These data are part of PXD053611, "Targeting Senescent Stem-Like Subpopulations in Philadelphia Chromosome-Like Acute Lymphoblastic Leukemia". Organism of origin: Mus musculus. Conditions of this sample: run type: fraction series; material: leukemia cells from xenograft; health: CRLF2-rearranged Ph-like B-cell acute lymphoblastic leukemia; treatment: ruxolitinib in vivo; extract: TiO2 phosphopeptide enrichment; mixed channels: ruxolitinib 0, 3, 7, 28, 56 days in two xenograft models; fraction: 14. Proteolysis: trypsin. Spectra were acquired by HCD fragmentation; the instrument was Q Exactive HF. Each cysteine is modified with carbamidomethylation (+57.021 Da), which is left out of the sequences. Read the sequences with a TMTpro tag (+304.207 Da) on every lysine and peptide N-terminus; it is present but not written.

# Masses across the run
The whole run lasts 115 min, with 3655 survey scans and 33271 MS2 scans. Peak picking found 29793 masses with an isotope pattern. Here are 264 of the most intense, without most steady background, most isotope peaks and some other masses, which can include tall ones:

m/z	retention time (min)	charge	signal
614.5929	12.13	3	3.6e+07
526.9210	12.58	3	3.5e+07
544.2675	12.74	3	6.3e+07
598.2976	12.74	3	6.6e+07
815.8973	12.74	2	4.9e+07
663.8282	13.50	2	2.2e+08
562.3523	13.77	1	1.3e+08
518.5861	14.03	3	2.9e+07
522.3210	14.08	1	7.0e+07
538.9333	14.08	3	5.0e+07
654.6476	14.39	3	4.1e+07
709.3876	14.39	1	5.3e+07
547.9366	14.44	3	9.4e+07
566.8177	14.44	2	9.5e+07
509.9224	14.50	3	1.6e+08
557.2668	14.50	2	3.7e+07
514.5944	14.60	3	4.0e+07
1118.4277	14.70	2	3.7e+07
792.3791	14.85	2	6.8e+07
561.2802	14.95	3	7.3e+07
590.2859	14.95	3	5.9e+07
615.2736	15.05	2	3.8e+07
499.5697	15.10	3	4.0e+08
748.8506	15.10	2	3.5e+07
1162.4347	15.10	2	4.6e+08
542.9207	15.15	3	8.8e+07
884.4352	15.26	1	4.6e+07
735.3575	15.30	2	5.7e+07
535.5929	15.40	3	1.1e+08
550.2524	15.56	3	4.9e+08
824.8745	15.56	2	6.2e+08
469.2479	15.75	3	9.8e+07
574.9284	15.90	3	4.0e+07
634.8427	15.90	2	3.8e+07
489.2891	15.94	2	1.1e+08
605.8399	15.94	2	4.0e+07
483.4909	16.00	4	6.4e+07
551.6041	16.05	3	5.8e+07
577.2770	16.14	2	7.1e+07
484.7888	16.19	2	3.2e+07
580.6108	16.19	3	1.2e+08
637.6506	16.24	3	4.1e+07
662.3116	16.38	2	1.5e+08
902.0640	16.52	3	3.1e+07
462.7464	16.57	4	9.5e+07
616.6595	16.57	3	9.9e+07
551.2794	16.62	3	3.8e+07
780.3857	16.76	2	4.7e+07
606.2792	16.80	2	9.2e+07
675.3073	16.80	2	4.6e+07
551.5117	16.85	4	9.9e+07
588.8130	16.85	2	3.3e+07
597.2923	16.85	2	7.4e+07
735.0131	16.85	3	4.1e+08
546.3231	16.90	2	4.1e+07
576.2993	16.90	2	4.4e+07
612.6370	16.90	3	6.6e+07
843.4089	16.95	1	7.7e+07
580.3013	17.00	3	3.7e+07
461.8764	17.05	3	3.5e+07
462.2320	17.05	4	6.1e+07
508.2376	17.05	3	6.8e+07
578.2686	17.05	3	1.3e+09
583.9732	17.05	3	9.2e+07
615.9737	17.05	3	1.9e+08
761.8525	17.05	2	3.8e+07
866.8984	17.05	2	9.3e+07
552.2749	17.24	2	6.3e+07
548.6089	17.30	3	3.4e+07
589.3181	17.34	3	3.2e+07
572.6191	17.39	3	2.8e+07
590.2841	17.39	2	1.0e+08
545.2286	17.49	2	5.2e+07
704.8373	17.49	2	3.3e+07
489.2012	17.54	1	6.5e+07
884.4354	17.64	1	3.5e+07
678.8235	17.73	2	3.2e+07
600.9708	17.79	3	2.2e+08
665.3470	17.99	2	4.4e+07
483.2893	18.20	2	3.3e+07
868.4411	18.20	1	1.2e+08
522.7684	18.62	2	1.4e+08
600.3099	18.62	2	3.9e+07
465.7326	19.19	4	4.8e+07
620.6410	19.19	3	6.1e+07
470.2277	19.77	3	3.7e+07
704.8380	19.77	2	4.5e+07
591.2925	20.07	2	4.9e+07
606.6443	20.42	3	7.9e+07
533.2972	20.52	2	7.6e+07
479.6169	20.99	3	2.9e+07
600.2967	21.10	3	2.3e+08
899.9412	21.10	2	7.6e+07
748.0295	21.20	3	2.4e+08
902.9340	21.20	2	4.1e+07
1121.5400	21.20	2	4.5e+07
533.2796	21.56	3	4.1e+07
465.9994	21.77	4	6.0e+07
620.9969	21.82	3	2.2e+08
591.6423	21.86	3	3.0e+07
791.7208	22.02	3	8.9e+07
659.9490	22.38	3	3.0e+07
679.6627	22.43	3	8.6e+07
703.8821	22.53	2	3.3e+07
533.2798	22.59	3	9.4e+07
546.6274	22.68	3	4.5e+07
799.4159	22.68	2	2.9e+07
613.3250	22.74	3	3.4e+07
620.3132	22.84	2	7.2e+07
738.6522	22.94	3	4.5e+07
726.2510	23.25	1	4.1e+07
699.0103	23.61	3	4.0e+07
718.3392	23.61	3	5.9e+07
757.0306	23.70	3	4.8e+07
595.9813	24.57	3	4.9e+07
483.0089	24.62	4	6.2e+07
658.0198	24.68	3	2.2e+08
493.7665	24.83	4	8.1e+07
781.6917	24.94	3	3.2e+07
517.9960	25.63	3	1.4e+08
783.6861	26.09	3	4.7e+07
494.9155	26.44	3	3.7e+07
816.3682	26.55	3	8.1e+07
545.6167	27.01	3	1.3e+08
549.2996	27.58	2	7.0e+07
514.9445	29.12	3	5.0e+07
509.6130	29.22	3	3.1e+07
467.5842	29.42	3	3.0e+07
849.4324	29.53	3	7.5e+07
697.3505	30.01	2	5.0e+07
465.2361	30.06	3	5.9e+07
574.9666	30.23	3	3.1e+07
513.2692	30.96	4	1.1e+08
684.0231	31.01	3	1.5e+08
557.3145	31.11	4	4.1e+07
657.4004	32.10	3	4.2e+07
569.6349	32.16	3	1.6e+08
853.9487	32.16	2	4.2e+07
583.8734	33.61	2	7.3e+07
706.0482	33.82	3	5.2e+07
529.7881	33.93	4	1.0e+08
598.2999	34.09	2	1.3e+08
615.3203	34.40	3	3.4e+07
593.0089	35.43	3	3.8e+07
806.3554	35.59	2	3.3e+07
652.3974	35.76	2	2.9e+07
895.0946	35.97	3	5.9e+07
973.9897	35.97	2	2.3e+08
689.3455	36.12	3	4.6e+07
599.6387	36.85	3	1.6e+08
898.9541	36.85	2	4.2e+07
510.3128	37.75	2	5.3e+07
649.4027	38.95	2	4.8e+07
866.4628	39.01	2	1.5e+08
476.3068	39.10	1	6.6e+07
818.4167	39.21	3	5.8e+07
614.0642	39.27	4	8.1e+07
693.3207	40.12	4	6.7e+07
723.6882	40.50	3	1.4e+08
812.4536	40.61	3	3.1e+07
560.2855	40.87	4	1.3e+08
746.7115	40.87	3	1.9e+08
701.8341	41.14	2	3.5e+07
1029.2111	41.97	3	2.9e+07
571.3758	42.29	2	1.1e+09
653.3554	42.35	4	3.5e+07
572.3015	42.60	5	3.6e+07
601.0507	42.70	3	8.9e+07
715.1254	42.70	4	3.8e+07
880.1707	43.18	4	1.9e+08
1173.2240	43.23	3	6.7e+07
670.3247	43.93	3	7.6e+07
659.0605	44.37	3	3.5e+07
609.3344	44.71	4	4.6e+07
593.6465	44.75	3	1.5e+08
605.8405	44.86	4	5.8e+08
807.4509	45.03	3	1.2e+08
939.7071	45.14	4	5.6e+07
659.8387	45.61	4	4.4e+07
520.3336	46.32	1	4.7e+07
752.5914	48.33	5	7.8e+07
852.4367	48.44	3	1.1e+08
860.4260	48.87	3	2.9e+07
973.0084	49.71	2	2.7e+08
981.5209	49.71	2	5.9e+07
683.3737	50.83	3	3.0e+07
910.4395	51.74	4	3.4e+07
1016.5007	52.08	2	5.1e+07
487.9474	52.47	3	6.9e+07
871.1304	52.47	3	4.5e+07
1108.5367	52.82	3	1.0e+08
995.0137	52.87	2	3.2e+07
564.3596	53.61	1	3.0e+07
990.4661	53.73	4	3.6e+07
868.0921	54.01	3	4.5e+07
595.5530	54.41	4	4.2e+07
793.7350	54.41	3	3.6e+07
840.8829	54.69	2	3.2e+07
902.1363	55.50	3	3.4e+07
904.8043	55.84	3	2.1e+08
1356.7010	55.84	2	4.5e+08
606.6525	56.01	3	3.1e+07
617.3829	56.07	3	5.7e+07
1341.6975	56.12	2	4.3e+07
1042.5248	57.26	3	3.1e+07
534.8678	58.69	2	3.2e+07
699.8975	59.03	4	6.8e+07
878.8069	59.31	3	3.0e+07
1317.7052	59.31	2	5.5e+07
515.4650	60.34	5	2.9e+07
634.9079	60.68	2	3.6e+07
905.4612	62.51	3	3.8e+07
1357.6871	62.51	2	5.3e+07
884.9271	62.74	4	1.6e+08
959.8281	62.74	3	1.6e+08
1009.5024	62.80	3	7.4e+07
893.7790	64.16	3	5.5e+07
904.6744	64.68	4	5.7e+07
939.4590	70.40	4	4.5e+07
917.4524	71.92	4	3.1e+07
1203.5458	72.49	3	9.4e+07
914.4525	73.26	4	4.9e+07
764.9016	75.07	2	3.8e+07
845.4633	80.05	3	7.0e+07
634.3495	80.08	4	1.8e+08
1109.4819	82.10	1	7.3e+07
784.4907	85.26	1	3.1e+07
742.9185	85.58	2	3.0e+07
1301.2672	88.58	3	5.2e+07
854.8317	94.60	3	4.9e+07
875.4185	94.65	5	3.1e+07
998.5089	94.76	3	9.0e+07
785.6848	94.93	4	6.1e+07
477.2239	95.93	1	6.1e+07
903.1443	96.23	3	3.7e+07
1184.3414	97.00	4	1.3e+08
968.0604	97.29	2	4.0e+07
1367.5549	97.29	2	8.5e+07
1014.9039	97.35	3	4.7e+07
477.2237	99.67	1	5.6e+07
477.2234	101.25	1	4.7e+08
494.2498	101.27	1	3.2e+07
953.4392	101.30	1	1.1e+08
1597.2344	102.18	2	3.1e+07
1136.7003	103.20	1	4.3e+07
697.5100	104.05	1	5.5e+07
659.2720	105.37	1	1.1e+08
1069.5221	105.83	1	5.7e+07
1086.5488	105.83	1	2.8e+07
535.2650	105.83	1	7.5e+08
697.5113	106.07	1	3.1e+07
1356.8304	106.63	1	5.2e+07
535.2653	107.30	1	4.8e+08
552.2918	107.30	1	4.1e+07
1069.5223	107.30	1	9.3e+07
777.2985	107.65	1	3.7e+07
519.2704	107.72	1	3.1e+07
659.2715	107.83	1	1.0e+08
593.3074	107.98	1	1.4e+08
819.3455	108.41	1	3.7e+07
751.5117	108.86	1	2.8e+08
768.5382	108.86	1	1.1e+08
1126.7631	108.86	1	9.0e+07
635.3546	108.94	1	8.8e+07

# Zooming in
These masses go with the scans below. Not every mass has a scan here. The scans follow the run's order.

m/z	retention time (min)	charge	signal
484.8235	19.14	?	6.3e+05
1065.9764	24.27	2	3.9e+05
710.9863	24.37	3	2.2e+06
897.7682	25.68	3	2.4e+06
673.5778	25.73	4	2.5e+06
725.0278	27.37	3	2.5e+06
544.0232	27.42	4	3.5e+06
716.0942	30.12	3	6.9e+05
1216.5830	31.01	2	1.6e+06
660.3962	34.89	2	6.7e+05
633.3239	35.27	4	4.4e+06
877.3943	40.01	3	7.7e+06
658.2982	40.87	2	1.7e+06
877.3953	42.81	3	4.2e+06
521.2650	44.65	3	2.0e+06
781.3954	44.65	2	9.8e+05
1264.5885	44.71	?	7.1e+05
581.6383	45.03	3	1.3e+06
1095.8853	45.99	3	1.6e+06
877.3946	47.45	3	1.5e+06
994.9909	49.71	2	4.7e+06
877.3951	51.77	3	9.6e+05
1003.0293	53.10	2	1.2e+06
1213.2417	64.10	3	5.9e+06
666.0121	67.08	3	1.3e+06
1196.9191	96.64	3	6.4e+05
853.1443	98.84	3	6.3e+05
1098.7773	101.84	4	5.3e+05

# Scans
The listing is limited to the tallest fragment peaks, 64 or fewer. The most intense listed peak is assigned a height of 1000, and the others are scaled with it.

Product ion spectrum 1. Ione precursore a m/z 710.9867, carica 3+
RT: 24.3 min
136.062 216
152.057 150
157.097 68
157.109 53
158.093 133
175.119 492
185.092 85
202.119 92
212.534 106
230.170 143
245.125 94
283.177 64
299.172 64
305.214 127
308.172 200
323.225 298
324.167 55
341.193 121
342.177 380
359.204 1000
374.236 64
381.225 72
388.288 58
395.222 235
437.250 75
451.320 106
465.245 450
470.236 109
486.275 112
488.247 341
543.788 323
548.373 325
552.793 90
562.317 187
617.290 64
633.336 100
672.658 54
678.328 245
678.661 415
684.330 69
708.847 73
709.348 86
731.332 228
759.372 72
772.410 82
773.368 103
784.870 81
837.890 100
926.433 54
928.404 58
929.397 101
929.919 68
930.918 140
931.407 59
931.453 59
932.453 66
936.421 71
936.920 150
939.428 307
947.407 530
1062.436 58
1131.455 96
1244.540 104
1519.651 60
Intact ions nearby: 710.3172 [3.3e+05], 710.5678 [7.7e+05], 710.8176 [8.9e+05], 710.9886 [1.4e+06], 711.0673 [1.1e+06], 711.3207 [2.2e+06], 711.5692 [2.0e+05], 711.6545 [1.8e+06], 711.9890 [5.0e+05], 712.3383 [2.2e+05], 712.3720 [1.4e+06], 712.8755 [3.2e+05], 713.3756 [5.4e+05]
Possible peptides:
1. CPARLS(+79.97)DSENEEPSR, probability 99%
Marked peaks:
175.119 → y(1)
359.204 → y(3)
488.247 → y(4)
617.290 → y(5)
731.332 → y(6)
947.407 → y(8)
1062.436 → y(9)
465.245 → b(1)
633.336 → b(3)
395.222 → b(4)++
157.109 → y(1)-H2O
158.093 → y(1)-NH3
245.125 → y(2)-NH3
341.193 → y(3)-H2O
342.177 → y(3)-NH3
470.236 → y(4)-H2O
929.397 → y(8)-H2O
1131.455 → y(10)-H3PO4
1244.540 → y(11)-H3PO4
784.870 → y(14)-H3PO4++
772.410 → b(4)-NH3
486.275 → b(6)-H3PO4++
543.788 → b(7)-H3PO4++
708.847 → b(10)-H3PO4++
773.368 → b(11)-H3PO4++
837.890 → b(12)-H3PO4++
437.250 → a(1)
678.328 → precursor-H3PO4+++
157.097 → int PS-CO
185.092 → int PS
305.214 → whole tag
678.661 → precursor-H3PO4+++ M+1
709.348 → b(10)-H3PO4++ M+1

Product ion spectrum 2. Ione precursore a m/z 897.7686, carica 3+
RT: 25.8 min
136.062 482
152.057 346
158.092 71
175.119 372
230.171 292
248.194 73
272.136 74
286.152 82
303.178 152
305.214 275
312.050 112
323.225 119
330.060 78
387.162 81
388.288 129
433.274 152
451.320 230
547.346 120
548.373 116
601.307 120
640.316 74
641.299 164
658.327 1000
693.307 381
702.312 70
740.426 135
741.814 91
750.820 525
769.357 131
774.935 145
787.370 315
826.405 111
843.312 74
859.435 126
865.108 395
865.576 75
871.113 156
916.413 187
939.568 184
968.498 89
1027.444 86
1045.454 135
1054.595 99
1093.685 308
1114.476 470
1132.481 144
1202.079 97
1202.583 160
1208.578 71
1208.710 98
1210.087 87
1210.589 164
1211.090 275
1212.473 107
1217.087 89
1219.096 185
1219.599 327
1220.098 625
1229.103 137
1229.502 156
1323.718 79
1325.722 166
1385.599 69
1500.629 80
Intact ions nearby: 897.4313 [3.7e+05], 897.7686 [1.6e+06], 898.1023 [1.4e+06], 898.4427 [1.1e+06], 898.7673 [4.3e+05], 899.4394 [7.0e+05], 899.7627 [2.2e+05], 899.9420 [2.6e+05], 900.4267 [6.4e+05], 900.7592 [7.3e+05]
Possible peptides:
1. QKIDDRDS(+79.97)EEEGPSNQR, probability 99%
Marked peaks:
175.119 → y(1)
303.178 → y(2)
601.307 → y(5)
658.327 → y(6)
787.370 → y(7)
916.413 → y(8)
1045.454 → y(9)
433.274 → b(1)
865.576 → b(2)
1093.685 → b(4)
547.346 → b(4)++
1208.710 → b(5)
740.426 → b(7)++
158.092 → y(1)-NH3
286.152 → y(2)-NH3
640.316 → y(6)-H2O
641.299 → y(6)-NH3
769.357 → y(7)-H2O
1027.444 → y(9)-H2O
1114.476 → y(10)-H3PO4
1229.502 → y(11)-H3PO4
1385.599 → y(12)-H3PO4
693.307 → y(12)-H3PO4++
1500.629 → y(13)-H3PO4
750.820 → y(13)-H3PO4++
774.935 → b(8)-H3PO4++
968.498 → b(11)-H3PO4++
865.108 → precursor-H3PO4+++
272.136 → int DR
387.162 → int DDR
305.214 → whole tag

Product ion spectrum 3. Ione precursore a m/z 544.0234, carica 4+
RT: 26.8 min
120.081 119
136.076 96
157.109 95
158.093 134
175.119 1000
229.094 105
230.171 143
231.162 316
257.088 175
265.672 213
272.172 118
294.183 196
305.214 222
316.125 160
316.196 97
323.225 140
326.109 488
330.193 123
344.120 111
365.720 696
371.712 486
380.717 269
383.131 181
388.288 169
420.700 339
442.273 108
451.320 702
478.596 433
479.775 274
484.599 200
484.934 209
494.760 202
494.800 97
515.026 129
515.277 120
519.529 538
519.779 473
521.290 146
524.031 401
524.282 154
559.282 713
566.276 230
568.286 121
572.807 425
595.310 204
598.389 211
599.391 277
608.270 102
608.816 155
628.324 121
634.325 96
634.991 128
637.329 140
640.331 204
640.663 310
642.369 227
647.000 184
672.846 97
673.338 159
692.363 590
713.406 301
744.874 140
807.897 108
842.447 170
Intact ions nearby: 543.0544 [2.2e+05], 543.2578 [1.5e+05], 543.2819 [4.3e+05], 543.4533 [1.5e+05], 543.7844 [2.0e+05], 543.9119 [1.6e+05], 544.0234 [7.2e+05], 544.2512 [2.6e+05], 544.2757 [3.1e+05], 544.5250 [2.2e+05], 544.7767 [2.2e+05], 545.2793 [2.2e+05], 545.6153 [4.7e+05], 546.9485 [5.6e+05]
Possible peptides:
1. RGS(+79.97)GSAEGEVEASQLRR, probability 90%
2. RGSGS(+79.97)AEGEVEASQLRR, probability 5%
Marked peaks, assuming the first:
175.119 → y(1)
365.720 → y(6)++
479.775 → y(8)++
572.807 → y(10)++
637.329 → y(11)++
672.846 → y(12)++
744.874 → y(14)++
231.162 → b(1)++
608.270 → b(9)++
157.109 → y(1)-H2O
158.093 → y(1)-NH3
642.369 → y(5)-NH3
713.406 → y(6)-NH3
842.447 → y(7)-NH3
628.324 → y(11)-H2O++
807.897 → y(16)-H3PO4++
294.183 → b(3)-H3PO4++
494.760 → b(8)-H3PO4++
559.282 → b(9)-H3PO4++
608.816 → b(10)-H3PO4++
673.338 → b(11)-H3PO4++
519.529 → precursor-H3PO4++++
305.214 → whole tag
519.779 → precursor-H3PO4++++ M+1

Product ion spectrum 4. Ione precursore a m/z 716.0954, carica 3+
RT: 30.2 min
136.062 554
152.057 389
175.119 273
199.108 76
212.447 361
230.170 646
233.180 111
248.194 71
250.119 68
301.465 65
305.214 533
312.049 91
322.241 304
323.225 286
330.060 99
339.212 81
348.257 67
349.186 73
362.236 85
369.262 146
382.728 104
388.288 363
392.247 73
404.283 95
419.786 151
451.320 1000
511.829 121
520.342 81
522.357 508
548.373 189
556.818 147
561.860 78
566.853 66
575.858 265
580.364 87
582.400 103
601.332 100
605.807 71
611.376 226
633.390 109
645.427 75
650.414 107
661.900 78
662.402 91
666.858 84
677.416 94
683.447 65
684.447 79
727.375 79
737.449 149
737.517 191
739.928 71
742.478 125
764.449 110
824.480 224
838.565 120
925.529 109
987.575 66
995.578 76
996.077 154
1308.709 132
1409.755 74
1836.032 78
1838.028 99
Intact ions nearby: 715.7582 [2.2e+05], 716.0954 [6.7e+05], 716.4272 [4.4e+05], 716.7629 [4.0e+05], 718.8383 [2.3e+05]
Possible peptides:
1. KTPSQATSSQAK, probability 99%
Marked peaks:
451.320 → y(1)
522.357 → y(2)
650.414 → y(3)
737.449 → y(4)
824.480 → y(5)
925.529 → y(6)
1308.709 → y(10)
1409.755 → y(11)
737.517 → b(1)
369.262 → b(1)++
838.565 → b(2)
419.786 → b(2)++
511.829 → b(4)++
575.858 → b(5)++
611.376 → b(6)++
661.900 → b(7)++
633.390 → y(3)-NH3
566.853 → b(5)-H2O++
739.928 → b(9)-H2O++
305.214 → whole tag
662.402 → b(7)++ M+1

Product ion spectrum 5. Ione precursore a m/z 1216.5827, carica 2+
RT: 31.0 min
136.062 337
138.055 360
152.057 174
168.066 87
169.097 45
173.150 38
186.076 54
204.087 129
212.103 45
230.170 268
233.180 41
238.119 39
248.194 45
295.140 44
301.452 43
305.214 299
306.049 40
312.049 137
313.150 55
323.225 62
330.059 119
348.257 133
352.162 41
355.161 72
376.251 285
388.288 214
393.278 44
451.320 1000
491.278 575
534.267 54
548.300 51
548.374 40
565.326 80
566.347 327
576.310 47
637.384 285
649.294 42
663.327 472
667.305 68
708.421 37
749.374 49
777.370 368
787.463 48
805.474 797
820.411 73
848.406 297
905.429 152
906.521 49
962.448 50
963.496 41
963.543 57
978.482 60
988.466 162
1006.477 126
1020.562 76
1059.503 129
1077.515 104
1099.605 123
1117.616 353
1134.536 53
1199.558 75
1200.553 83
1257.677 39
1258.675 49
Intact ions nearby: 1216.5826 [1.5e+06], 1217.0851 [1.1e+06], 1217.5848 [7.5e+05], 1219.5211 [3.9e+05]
Possible peptides:
1. ADGDNAGTAGT(+79.97)PGGTPAADK, probability 99%
Marked peaks:
451.320 → y(1)
566.347 → y(2)
637.384 → y(3)
708.421 → y(4)
805.474 → y(5)
906.521 → y(6)
963.543 → y(7)
1020.562 → y(8)
1117.616 → y(9)
376.251 → b(1)
491.278 → b(2)
548.300 → b(3)
663.327 → b(4)
777.370 → b(5)
848.406 → b(6)
905.429 → b(7)
1006.477 → b(8)
1077.515 → b(9)
1134.536 → b(10)
787.463 → y(5)-H2O
1099.605 → y(9)-H2O
1257.677 → y(11)-H3PO4
962.448 → y(18)-H2O++
988.466 → b(8)-H2O
1059.503 → b(9)-H2O
348.257 → a(1)
749.374 → a(5)
820.411 → a(6)
978.482 → a(8)
169.097 → int PA
212.103 → int PGG
313.150 → int PGGT
355.161 → int PAAD
305.214 → whole tag
1258.675 → y(11)-H3PO4 M+1

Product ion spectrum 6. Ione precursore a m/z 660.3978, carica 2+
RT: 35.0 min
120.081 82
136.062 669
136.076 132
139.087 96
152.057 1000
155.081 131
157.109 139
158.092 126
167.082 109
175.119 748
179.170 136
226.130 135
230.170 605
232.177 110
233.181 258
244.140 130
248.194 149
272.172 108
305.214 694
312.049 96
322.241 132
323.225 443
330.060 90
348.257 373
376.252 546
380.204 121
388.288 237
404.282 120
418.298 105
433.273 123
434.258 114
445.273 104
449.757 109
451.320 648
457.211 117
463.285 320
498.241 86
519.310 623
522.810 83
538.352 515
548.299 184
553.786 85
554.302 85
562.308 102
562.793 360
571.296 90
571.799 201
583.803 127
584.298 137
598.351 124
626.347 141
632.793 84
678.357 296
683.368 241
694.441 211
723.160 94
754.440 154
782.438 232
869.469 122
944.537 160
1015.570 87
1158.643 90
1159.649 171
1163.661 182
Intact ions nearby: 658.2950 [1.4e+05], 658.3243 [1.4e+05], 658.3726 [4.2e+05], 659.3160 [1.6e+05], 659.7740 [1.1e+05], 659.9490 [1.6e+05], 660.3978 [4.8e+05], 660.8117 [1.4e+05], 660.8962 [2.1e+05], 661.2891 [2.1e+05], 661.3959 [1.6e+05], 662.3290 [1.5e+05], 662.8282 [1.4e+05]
Possible peptides:
1. ASYGVSK, probability 99%
Marked peaks:
451.320 → y(1)
538.352 → y(2)
694.441 → y(4)
944.537 → y(6)
376.252 → b(1)
463.285 → b(2)
626.347 → b(3)
683.368 → b(4)
782.438 → b(5)
869.469 → b(6)
445.273 → b(2)-H2O
348.257 → a(1)
598.351 → a(3)
754.440 → a(5)
136.076 → Imm-Y
305.214 → whole tag

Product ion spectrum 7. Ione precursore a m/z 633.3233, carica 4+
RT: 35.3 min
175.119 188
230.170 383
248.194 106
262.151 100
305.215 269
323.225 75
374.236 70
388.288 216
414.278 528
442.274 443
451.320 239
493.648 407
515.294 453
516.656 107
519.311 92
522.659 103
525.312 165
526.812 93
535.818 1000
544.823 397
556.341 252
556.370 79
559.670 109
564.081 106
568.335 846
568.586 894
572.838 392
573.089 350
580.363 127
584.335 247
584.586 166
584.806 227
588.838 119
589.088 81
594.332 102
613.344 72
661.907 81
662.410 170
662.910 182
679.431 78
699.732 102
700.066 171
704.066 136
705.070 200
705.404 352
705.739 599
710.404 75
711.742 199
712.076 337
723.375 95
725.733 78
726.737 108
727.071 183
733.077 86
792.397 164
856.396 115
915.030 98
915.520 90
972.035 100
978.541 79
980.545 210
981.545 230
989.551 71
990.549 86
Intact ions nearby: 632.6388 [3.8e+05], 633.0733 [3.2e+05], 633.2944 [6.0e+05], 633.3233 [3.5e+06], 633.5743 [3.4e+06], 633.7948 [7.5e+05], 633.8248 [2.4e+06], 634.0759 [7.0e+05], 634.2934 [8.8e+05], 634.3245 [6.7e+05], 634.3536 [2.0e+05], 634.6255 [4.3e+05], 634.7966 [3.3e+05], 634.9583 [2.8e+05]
Possible peptides:
1. HM(+15.99)S(+79.97)ES(+79.97)PNRKVEK, probability 90%
Marked peaks:
451.320 → y(1)
580.363 → y(2)
679.431 → y(3)
556.370 → y(4)++
493.648 → y(7)+++
442.274 → b(1)
662.410 → y(3)-NH3
525.312 → b(2)-CH4SO
414.278 → a(1)
305.215 → whole tag

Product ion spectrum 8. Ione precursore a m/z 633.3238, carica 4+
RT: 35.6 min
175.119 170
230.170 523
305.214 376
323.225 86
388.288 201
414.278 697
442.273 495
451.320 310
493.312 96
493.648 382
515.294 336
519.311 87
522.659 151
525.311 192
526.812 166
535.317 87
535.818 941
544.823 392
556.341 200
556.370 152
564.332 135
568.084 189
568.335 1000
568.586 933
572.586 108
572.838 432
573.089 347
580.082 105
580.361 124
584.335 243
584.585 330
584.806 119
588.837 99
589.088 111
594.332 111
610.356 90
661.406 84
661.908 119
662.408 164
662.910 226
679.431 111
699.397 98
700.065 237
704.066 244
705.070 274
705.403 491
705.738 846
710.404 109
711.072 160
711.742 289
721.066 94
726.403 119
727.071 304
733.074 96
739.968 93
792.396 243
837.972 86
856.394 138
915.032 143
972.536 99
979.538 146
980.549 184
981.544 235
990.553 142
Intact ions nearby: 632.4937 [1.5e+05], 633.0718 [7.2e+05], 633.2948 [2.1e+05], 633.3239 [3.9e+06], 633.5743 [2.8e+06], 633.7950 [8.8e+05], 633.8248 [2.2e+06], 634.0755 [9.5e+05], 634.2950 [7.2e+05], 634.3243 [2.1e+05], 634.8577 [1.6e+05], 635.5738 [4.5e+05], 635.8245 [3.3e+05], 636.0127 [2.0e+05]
Same precursor as scan 7 and at about the same time. Shared peaks include scan 7's b(1), y(1), y(2), y(3), y(4)++ and y(7)+++.
Possible peptides:
1. HM(+15.99)S(+79.97)ES(+79.97)PNRKVEK, probability 99%
Marked peaks:
451.320 → y(1)
580.361 → y(2)
679.431 → y(3)
556.370 → y(4)++
739.968 → y(7)++
493.648 → y(7)+++
442.273 → b(1)
662.408 → y(3)-NH3
525.311 → b(2)-CH4SO
414.278 → a(1)
305.214 → whole tag

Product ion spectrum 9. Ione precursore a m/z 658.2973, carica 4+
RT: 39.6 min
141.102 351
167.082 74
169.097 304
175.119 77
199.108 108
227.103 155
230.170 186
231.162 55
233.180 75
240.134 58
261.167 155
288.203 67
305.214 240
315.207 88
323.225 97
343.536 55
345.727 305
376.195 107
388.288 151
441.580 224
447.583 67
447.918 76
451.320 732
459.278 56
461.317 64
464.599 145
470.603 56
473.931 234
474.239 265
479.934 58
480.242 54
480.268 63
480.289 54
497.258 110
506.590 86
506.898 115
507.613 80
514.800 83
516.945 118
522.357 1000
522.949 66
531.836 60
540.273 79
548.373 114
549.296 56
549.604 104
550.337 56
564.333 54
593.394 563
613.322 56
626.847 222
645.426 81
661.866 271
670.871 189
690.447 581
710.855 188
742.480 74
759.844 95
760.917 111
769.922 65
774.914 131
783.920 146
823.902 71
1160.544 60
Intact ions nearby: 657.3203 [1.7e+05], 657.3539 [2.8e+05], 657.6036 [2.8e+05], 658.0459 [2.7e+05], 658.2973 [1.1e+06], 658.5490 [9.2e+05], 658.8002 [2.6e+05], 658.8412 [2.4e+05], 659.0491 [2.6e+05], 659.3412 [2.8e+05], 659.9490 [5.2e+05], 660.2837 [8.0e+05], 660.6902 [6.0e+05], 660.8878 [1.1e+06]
Possible peptides:
1. RVS(+79.97)SSRS(+79.97)VS(+79.97)GS(+79.97)PEPAAK, probability 65%
2. RVS(+79.97)SS(+79.97)RSVS(+79.97)GS(+79.97)PEPAAK, probability 10%
3. RVS(+79.97)S(+79.97)SRSVS(+79.97)GS(+79.97)PEPAAK, probability 5%
4. RVSS(+79.97)SRS(+79.97)VS(+79.97)GS(+79.97)PEPAAK, probability 5%
Marked peaks, assuming the first:
451.320 → y(1)
522.357 → y(2)
593.394 → y(3)
690.447 → y(4)
345.727 → y(4)++
461.317 → b(1)
231.162 → b(1)++
315.207 → b(3)-H3PO4++
480.289 → b(6)-H3PO4++
613.322 → b(8)-H3PO4++
240.134 → int PAA
305.214 → whole tag

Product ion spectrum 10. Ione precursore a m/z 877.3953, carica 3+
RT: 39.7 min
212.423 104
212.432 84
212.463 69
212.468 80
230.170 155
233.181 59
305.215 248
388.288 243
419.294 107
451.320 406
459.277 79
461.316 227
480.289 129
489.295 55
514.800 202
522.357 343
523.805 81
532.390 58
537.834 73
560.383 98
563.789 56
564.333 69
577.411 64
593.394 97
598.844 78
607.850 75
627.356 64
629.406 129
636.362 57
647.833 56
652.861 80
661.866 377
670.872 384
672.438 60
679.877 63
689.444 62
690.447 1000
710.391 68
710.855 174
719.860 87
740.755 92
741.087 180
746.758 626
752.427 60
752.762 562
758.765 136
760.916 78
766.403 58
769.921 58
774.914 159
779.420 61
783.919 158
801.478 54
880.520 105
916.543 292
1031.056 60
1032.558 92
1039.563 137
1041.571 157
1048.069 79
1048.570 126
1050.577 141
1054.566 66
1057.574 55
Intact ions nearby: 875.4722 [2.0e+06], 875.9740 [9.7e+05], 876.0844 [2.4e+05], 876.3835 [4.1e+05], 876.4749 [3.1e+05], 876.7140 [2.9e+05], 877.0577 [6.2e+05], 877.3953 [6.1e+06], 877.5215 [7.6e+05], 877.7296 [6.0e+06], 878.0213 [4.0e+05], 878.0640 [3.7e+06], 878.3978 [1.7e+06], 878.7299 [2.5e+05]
Possible peptides:
1. RVS(+79.97)SSRS(+79.97)VS(+79.97)GS(+79.97)PEPAAK, probability 45%
2. RVSSS(+79.97)RS(+79.97)VS(+79.97)GS(+79.97)PEPAAK, probability 25%
3. RVSS(+79.97)SRS(+79.97)VS(+79.97)GS(+79.97)PEPAAK, probability 20%
Marked peaks, assuming the first:
451.320 → y(1)
522.357 → y(2)
593.394 → y(3)
690.447 → y(4)
916.543 → y(6)
461.316 → b(1)
560.383 → b(2)
672.438 → y(4)-H2O
801.478 → y(5)-H2O
629.406 → b(3)-H3PO4
480.289 → b(6)-H3PO4++
563.789 → b(7)-H3PO4++
532.390 → a(2)
305.215 → whole tag

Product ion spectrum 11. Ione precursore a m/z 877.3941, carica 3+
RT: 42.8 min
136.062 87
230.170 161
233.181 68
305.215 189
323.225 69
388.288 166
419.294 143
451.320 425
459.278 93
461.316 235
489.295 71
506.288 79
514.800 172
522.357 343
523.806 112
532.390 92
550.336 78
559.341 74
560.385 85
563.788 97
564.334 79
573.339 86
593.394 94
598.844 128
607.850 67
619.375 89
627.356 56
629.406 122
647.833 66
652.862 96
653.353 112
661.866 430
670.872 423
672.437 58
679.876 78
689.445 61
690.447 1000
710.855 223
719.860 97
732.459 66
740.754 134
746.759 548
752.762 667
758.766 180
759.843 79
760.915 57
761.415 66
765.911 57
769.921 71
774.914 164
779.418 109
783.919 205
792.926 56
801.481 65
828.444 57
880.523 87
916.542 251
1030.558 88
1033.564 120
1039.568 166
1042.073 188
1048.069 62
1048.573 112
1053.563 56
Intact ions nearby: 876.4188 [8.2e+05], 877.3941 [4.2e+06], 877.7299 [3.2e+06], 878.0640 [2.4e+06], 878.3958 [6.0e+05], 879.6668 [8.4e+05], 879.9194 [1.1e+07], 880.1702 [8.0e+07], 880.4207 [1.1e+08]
Possible peptides:
1. RVS(+79.97)SSRS(+79.97)VS(+79.97)GS(+79.97)PEPAAK, probability 20%
2. RVS(+79.97)SS(+79.97)RSVS(+79.97)GS(+79.97)PEPAAK, probability 15%
3. RVS(+79.97)S(+79.97)SRSVS(+79.97)GS(+79.97)PEPAAK, probability 15%
4. RVSSS(+79.97)RS(+79.97)VS(+79.97)GS(+79.97)PEPAAK, probability 10%
5. other, probability 40%
Marked peaks, assuming the first:
451.320 → y(1)
522.357 → y(2)
593.394 → y(3)
690.447 → y(4)
916.542 → y(6)
461.316 → b(1)
560.385 → b(2)
672.437 → y(4)-H2O
801.481 → y(5)-H2O
629.406 → b(3)-H3PO4
563.788 → b(7)-H3PO4++
532.390 → a(2)
305.215 → whole tag

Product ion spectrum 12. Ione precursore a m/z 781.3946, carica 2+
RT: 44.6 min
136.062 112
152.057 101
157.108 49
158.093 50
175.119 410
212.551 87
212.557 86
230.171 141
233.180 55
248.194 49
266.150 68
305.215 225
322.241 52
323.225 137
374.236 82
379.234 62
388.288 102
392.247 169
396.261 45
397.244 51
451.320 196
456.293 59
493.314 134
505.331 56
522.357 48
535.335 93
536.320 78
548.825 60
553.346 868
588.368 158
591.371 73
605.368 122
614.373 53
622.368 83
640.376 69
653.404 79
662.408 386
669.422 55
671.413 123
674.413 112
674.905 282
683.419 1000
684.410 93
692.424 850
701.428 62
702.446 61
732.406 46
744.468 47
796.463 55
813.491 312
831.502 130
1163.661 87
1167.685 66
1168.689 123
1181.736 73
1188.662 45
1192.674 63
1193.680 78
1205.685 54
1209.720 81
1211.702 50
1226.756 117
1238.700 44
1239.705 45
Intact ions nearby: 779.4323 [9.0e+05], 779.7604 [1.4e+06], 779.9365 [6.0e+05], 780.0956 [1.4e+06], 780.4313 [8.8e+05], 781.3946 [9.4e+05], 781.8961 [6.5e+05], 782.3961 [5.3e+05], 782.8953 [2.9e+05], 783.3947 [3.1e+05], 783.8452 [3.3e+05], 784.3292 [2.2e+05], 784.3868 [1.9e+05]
Possible peptides:
1. SLT(+79.97)RS(+79.97)PPAIR, probability 99%
Marked peaks:
175.119 → y(1)
456.293 → y(4)
553.346 → y(5)
392.247 → b(1)
505.331 → b(2)
157.108 → y(1)-H2O
158.093 → y(1)-NH3
536.320 → y(5)-NH3
622.368 → y(6)-H3PO4
588.368 → b(3)-H3PO4
744.468 → b(4)-H3PO4
732.406 → precursor-H3PO4++
266.150 → int PPA
379.234 → int PPAI
305.215 → whole tag

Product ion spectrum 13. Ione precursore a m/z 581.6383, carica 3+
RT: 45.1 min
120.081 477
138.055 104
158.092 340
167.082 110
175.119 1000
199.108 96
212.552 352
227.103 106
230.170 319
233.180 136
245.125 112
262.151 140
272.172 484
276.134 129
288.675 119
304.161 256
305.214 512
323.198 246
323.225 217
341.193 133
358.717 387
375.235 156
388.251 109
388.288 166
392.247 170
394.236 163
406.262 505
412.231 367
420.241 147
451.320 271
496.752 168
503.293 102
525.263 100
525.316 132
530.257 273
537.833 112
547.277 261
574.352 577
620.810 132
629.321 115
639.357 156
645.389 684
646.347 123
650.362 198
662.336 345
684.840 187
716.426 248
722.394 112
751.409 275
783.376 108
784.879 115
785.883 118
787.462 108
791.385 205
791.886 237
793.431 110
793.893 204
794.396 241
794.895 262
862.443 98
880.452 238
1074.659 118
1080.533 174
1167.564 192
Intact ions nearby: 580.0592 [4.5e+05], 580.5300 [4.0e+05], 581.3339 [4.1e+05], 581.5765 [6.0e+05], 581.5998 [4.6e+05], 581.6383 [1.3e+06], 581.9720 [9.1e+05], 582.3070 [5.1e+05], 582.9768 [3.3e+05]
Possible peptides:
1. DRSAEETFQLSR, probability 99%
Marked peaks:
175.119 → y(1)
262.151 → y(2)
375.235 → y(3)
503.293 → y(4)
650.362 → y(5)
751.409 → y(6)
880.452 → y(7)
1080.533 → y(9)
1167.564 → y(10)
662.336 → y(11)++
420.241 → b(1)
288.675 → b(2)++
496.752 → b(6)++
547.277 → b(7)++
620.810 → b(8)++
684.840 → b(9)++
158.092 → y(1)-NH3
245.125 → y(2)-NH3
862.443 → y(7)-H2O
646.347 → b(3)-NH3
392.247 → a(1)
120.081 → Imm-F
305.214 → whole tag

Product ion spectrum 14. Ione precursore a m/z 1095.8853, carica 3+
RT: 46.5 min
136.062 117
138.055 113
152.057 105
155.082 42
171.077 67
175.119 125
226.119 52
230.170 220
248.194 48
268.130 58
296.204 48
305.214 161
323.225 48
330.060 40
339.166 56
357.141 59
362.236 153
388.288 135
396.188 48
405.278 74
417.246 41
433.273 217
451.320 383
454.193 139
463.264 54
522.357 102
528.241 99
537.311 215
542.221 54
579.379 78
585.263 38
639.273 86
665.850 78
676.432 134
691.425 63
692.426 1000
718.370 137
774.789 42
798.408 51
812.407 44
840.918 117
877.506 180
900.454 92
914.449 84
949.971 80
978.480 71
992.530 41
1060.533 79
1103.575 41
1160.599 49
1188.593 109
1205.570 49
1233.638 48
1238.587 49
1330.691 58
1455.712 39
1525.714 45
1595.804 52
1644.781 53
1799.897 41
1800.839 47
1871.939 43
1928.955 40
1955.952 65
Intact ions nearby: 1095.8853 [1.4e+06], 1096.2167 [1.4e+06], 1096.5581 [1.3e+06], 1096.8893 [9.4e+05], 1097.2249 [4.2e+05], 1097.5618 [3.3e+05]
Possible peptides:
1. GAP(+15.99)GDRGEAGPP(+15.99)GPAGFAGPP(+15.99)GADGQP(+15.99)GAK, probability 65%
2. other, probability 35%
Marked peaks:
451.320 → y(1)
522.357 → y(2)
579.379 → y(3)
692.426 → y(4)
877.506 → y(6)
992.530 → y(7)
1233.638 → y(10)
1330.691 → y(11)
665.850 → y(11)++
362.236 → b(1)
433.273 → b(2)
718.370 → b(5)
1060.533 → b(8)
1188.593 → b(10)
1455.712 → b(13)
812.407 → b(15)++
840.918 → b(16)++
914.449 → b(17)++
949.971 → b(18)++
1955.952 → b(19)
978.480 → b(19)++
1103.575 → y(9)-NH3
405.278 → a(2)
1160.599 → a(10)
155.082 → int GP
171.077 → int P(+15.99)G
226.119 → int AGP
268.130 → int GPP(+15.99)
339.166 → int AGPP(+15.99)
357.141 → int AP(+15.99)GD
396.188 → int P(+15.99)GPAG
454.193 → int PP(+15.99)GAD
542.221 → int P(+15.99)GADGQ
305.214 → whole tag

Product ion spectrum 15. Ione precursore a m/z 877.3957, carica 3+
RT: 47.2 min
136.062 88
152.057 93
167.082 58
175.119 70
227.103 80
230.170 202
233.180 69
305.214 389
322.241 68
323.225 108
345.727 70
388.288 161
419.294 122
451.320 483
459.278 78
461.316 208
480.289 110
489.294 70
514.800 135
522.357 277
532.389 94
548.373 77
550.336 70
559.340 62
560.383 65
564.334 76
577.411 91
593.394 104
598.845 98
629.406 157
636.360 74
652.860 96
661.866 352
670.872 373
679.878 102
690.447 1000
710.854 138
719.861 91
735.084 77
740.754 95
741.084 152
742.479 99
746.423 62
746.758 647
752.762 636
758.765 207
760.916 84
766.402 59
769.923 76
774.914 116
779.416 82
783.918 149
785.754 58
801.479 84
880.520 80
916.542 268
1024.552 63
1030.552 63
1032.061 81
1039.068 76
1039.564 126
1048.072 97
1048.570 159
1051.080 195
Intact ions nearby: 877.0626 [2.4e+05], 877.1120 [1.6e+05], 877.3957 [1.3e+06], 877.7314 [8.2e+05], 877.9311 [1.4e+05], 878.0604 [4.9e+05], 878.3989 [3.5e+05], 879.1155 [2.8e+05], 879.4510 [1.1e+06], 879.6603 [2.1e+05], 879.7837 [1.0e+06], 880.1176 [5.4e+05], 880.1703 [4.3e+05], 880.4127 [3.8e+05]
Possible peptides:
1. RVS(+79.97)SSRS(+79.97)VS(+79.97)GS(+79.97)PEPAAK, probability 35%
2. RVSS(+79.97)SRS(+79.97)VS(+79.97)GS(+79.97)PEPAAK, probability 20%
3. RVSSS(+79.97)RS(+79.97)VS(+79.97)GS(+79.97)PEPAAK, probability 15%
4. other, probability 30%
Marked peaks, assuming the first:
451.320 → y(1)
522.357 → y(2)
593.394 → y(3)
690.447 → y(4)
345.727 → y(4)++
916.542 → y(6)
461.316 → b(1)
560.383 → b(2)
801.479 → y(5)-H2O
629.406 → b(3)-H3PO4
480.289 → b(6)-H3PO4++
532.389 → a(2)
305.214 → whole tag

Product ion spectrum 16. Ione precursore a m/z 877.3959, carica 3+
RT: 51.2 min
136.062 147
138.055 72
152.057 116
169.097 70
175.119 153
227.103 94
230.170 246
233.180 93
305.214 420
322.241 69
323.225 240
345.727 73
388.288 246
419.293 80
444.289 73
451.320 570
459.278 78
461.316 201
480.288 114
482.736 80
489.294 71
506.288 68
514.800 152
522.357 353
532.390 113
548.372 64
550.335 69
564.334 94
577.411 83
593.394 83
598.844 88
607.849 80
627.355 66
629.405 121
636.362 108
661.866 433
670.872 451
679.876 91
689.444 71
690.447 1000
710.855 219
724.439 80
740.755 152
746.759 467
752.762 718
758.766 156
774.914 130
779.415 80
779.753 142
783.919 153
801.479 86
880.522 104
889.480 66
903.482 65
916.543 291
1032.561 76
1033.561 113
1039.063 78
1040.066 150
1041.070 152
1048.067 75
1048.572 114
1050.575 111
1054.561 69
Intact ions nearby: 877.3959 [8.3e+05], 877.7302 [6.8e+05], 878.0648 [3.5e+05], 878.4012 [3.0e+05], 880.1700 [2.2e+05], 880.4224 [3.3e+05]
Possible peptides:
1. RVS(+79.97)SSRS(+79.97)VS(+79.97)GS(+79.97)PEPAAK, probability 30%
2. RVSSS(+79.97)RS(+79.97)VS(+79.97)GS(+79.97)PEPAAK, probability 15%
3. RVSS(+79.97)SRS(+79.97)VS(+79.97)GS(+79.97)PEPAAK, probability 15%
4. other, probability 40%
Marked peaks, assuming the first:
451.320 → y(1)
522.357 → y(2)
593.394 → y(3)
690.447 → y(4)
345.727 → y(4)++
916.543 → y(6)
461.316 → b(1)
801.479 → y(5)-H2O
629.405 → b(3)-H3PO4
480.288 → b(6)-H3PO4++
532.390 → a(2)
305.214 → whole tag

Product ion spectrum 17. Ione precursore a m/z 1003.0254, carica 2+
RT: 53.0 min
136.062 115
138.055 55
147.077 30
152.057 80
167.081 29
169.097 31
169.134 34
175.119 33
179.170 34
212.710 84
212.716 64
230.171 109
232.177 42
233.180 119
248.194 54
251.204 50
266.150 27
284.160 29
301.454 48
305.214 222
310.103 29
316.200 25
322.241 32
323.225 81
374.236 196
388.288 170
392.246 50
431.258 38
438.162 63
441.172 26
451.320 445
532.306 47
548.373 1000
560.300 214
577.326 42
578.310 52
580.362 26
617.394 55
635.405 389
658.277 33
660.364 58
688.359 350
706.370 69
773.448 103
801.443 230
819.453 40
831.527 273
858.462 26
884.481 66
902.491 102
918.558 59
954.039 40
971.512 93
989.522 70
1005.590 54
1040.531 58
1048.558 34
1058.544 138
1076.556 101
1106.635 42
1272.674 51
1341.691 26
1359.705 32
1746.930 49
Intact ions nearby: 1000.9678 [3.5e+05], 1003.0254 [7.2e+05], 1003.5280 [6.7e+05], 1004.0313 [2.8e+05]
Possible peptides:
1. S(+79.97)GEQITSSPVSPK, probability 98%
Marked peaks:
451.320 → y(1)
548.373 → y(2)
635.405 → y(3)
831.527 → y(5)
918.558 → y(6)
1005.590 → y(7)
1106.635 → y(8)
658.277 → b(3)
617.394 → y(3)-H2O
431.258 → b(2)-H3PO4
560.300 → b(3)-H3PO4
688.359 → b(4)-H3PO4
801.443 → b(5)-H3PO4
902.491 → b(6)-H3PO4
989.522 → b(7)-H3PO4
1076.556 → b(8)-H3PO4
1272.674 → b(10)-H3PO4
1359.705 → b(11)-H3PO4
954.039 → precursor-H3PO4++
266.150 → int SPV-H2O
284.160 → int SPV
305.214 → whole tag

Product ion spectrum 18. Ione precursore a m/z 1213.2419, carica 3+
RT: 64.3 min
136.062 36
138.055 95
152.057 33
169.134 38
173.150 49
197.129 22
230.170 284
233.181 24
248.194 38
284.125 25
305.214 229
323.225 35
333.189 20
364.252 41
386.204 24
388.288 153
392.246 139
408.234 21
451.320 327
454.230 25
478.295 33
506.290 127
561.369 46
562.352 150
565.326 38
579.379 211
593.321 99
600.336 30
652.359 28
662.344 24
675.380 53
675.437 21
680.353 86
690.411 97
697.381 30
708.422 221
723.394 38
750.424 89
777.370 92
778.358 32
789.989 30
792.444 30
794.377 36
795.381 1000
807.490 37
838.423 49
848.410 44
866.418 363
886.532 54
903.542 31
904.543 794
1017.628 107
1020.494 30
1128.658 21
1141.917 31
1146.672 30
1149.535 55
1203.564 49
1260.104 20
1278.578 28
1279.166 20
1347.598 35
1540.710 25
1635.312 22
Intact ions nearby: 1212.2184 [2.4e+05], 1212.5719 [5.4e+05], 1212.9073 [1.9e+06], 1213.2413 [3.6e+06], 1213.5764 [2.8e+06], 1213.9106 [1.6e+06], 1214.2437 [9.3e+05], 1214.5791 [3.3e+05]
Possible peptides:
1. SNSSDAPGEES(+79.97)S(+79.97)SETEKEIPVEQK with an M+1 precursor, probability 30%
2. SNSSDAPGEES(+79.97)SS(+79.97)ETEKEIPVEQK with an M+1 precursor, probability 25%
3. SNSSDAPGEES(+79.97)SSET(+79.97)EKEIPVEQK with an M+1 precursor, probability 15%
4. SNSSDAPGEESS(+79.97)S(+79.97)ETEKEIPVEQK with an M+1 precursor, probability 15%
5. other, probability 15%
Marked peaks, assuming the first:
451.320 → y(1)
579.379 → y(2)
708.422 → y(3)
807.490 → y(4)
904.543 → y(5)
1017.628 → y(6)
1146.672 → y(7)
789.989 → y(8)++
392.246 → b(1)
506.290 → b(2)
593.321 → b(3)
680.353 → b(4)
795.381 → b(5)
866.418 → b(6)
1020.494 → b(8)
1149.535 → b(9)
1278.578 → b(10)
561.369 → y(2)-H2O
562.352 → y(2)-NH3
690.411 → y(3)-H2O
886.532 → y(5)-H2O
1128.658 → y(7)-H2O
662.344 → b(4)-H2O
777.370 → b(5)-H2O
778.358 → b(5)-NH3
848.410 → b(6)-H2O
1347.598 → b(11)-H3PO4
364.252 → a(1)
478.295 → a(2)
565.326 → a(3)
652.359 → a(4)
838.423 → a(6)
169.134 → int PV-CO
197.129 → int PV
284.125 → int DAP
454.230 → int PVEQ
675.437 → int KEI
792.444 → int ETEK
305.214 → whole tag

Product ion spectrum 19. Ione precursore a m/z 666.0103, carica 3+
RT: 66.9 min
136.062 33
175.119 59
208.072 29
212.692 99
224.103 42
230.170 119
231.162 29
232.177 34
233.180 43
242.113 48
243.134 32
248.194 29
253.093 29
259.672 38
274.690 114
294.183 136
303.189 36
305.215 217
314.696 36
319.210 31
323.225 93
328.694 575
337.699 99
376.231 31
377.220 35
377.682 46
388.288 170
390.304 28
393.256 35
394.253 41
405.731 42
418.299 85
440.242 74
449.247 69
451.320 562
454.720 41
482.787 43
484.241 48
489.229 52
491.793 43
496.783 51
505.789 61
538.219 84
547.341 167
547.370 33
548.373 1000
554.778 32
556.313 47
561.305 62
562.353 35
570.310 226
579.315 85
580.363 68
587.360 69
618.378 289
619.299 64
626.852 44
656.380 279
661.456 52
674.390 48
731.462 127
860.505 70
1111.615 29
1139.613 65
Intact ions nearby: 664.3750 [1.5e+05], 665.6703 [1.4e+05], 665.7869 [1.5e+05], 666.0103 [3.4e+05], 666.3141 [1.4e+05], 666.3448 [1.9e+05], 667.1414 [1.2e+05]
Possible peptides:
1. RGS(+79.97)S(+79.97)PGSLEIPK, probability 50%
2. RGS(+79.97)SPGS(+79.97)LEIPK, probability 35%
3. RGSS(+79.97)PGS(+79.97)LEIPK, probability 15%
Marked peaks, assuming the first:
451.320 → y(1)
548.373 → y(2)
274.690 → y(2)++
661.456 → y(3)
231.162 → b(1)++
259.672 → b(2)++
587.360 → b(3)-H3PO4
294.183 → b(3)-H3PO4++
377.682 → b(4)-H3PO4++
454.720 → b(6)-H3PO4++
538.219 → b(7)-H2O++
554.778 → b(8)-H3PO4++
619.299 → b(9)-H3PO4++
224.103 → int PGS-H2O
242.113 → int PGS
484.241 → int PGSLE
305.215 → whole tag

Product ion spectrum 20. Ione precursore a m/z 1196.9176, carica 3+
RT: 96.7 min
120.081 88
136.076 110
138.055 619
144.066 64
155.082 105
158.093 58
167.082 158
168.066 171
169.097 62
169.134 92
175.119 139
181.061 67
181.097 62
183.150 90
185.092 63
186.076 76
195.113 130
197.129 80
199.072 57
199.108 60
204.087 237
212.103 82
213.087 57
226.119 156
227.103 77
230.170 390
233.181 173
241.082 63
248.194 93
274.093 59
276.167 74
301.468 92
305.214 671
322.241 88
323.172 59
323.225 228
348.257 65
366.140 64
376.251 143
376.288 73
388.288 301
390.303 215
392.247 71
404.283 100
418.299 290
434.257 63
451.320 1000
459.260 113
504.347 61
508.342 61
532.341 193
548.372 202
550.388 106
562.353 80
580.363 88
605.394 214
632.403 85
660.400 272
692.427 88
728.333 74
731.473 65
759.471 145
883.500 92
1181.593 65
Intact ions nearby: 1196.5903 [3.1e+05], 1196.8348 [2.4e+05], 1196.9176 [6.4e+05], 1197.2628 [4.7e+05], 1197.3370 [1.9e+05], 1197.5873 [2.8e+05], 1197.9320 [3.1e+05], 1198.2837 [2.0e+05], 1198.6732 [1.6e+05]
Possible peptides:
1. LNQVCFDDDGTSSPQDRLTLS(+79.97)QFQK with an M+1 precursor, probability 25%
2. LNQVCFDDDGTSS(+79.97)PQDRLTLSQFQK with an M+1 precursor, probability 25%
3. LNQVCFDDDGTS(+79.97)SPQDRLTLSQFQK with an M+1 precursor, probability 10%
4. LNQVCFDDDGTSSPQDRLT(+79.97)LSQFQK with an M+1 precursor, probability 10%
5. other, probability 30%
Marked peaks, assuming the first:
451.320 → y(1)
418.299 → b(1)
532.341 → b(2)
660.400 → b(3)
759.471 → b(4)
1181.593 → b(7)
562.353 → y(2)-NH3
390.303 → a(1)
504.347 → a(2)
632.403 → a(3)
731.473 → a(4)
120.081 → Imm-F
305.214 → whole tag

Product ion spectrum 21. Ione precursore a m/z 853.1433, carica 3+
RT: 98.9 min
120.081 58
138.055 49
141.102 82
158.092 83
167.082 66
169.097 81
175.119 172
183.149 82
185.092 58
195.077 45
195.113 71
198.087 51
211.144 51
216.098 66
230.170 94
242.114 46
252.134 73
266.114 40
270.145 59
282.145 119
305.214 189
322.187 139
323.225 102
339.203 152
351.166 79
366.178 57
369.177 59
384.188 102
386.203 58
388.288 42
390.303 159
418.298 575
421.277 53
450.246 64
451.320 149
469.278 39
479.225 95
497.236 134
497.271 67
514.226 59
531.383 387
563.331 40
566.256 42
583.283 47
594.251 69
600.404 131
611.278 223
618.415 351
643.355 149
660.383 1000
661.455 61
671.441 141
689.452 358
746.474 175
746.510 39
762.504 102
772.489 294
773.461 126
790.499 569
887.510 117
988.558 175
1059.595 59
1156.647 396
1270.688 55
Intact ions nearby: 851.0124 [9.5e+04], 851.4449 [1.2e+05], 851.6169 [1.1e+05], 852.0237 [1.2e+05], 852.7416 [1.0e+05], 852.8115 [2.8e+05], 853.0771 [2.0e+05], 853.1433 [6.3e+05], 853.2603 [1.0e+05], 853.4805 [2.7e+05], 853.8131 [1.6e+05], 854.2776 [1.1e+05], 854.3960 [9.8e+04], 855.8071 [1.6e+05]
Possible peptides:
1. LLSATPPSSQNPATNIPLQFR with an M+1 precursor, probability 99%
Marked peaks:
175.119 → y(1)
322.187 → y(2)
450.246 → y(3)
563.331 → y(4)
660.383 → y(5)
773.461 → y(6)
887.510 → y(7)
988.558 → y(8)
1059.595 → y(9)
1156.647 → y(10)
1270.688 → y(11)
418.298 → b(1)
531.383 → b(2)
618.415 → b(3)
689.452 → b(4)
790.499 → b(5)
158.092 → y(1)-NH3
643.355 → y(5)-NH3
600.404 → b(3)-H2O
671.441 → b(4)-H2O
772.489 → b(5)-H2O
390.303 → a(1)
661.455 → a(4)
762.504 → a(5)
141.102 → int PA-CO
167.082 → int PS-H2O
169.097 → int PA
183.149 → int IP-CO
185.092 → int PS
195.113 → int PP
198.087 → int SQ-H2O
211.144 → int IP
216.098 → int SQ
252.134 → int ATP-H2O
270.145 → int ATP
282.145 → int PPS
339.203 → int PLQ
369.177 → int PPSS
384.188 → int NPAT
497.236 → int PPSSQ
497.271 → int PATNI
514.226 → int PSSQN
611.278 → int PPSSQN
120.081 → Imm-F
305.214 → whole tag

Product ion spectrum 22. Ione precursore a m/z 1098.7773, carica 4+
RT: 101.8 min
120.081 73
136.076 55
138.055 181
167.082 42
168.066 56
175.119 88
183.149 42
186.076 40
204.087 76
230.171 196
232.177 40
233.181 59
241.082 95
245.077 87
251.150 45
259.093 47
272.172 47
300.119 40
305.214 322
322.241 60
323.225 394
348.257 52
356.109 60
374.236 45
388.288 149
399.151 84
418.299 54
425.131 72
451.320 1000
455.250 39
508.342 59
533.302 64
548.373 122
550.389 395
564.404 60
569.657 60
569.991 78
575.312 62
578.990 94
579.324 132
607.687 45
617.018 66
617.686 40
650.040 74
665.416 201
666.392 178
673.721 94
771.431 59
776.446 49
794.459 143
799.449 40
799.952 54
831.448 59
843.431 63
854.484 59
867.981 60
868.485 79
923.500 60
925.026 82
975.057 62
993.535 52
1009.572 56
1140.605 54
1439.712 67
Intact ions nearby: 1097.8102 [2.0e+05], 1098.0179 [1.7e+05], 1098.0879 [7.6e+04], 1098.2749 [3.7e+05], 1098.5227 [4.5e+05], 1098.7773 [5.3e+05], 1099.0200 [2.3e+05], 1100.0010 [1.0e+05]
Possible peptides: none found

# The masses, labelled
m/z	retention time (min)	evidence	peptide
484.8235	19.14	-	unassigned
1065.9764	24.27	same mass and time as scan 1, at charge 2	CPARLS(+79.97)DSENEEPSR
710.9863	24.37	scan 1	CPARLS(+79.97)DSENEEPSR
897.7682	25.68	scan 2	QKIDDRDS(+79.97)EEEGPSNQR
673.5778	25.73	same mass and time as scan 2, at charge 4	QKIDDRDS(+79.97)EEEGPSNQR
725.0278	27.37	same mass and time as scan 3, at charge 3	RGS(+79.97)GSAEGEVEASQLRR (site uncertain)
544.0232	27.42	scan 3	RGS(+79.97)GSAEGEVEASQLRR (site uncertain)
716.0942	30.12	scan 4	KTPSQATSSQAK
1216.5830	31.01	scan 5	ADGDNAGTAGT(+79.97)PGGTPAADK
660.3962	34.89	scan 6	ASYGVSK
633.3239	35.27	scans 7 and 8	HM(+15.99)S(+79.97)ES(+79.97)PNRKVEK
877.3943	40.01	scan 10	RVS(+79.97)SSRS(+79.97)VS(+79.97)GS(+79.97)PEPAAK (site uncertain)
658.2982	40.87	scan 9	RVS(+79.97)SSRS(+79.97)VS(+79.97)GS(+79.97)PEPAAK (site uncertain)
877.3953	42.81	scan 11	RVS(+79.97)SSRS(+79.97)VS(+79.97)GS(+79.97)PEPAAK (only a guess)
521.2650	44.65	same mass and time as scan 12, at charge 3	SLT(+79.97)RS(+79.97)PPAIR
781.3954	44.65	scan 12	SLT(+79.97)RS(+79.97)PPAIR
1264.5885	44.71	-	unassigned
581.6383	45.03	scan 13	DRSAEETFQLSR
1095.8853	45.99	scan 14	GAP(+15.99)GDRGEAGPP(+15.99)GPAGFAGPP(+15.99)GADGQP(+15.99)GAK (uncertain)
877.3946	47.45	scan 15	RVS(+79.97)SSRS(+79.97)VS(+79.97)GS(+79.97)PEPAAK (only a guess)
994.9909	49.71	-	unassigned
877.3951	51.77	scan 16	RVS(+79.97)SSRS(+79.97)VS(+79.97)GS(+79.97)PEPAAK (only a guess)
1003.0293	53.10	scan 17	S(+79.97)GEQITSSPVSPK
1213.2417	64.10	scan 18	SNSSDAPGEES(+79.97)S(+79.97)SETEKEIPVEQK with an M+1 precursor (site uncertain)
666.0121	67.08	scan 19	RGS(+79.97)S(+79.97)PGSLEIPK (site uncertain)
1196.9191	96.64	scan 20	LNQVCFDDDGTSSPQDRLTLS(+79.97)QFQK with an M+1 precursor (only a guess)
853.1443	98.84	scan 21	LLSATPPSSQNPATNIPLQFR with an M+1 precursor
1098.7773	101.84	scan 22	unassigned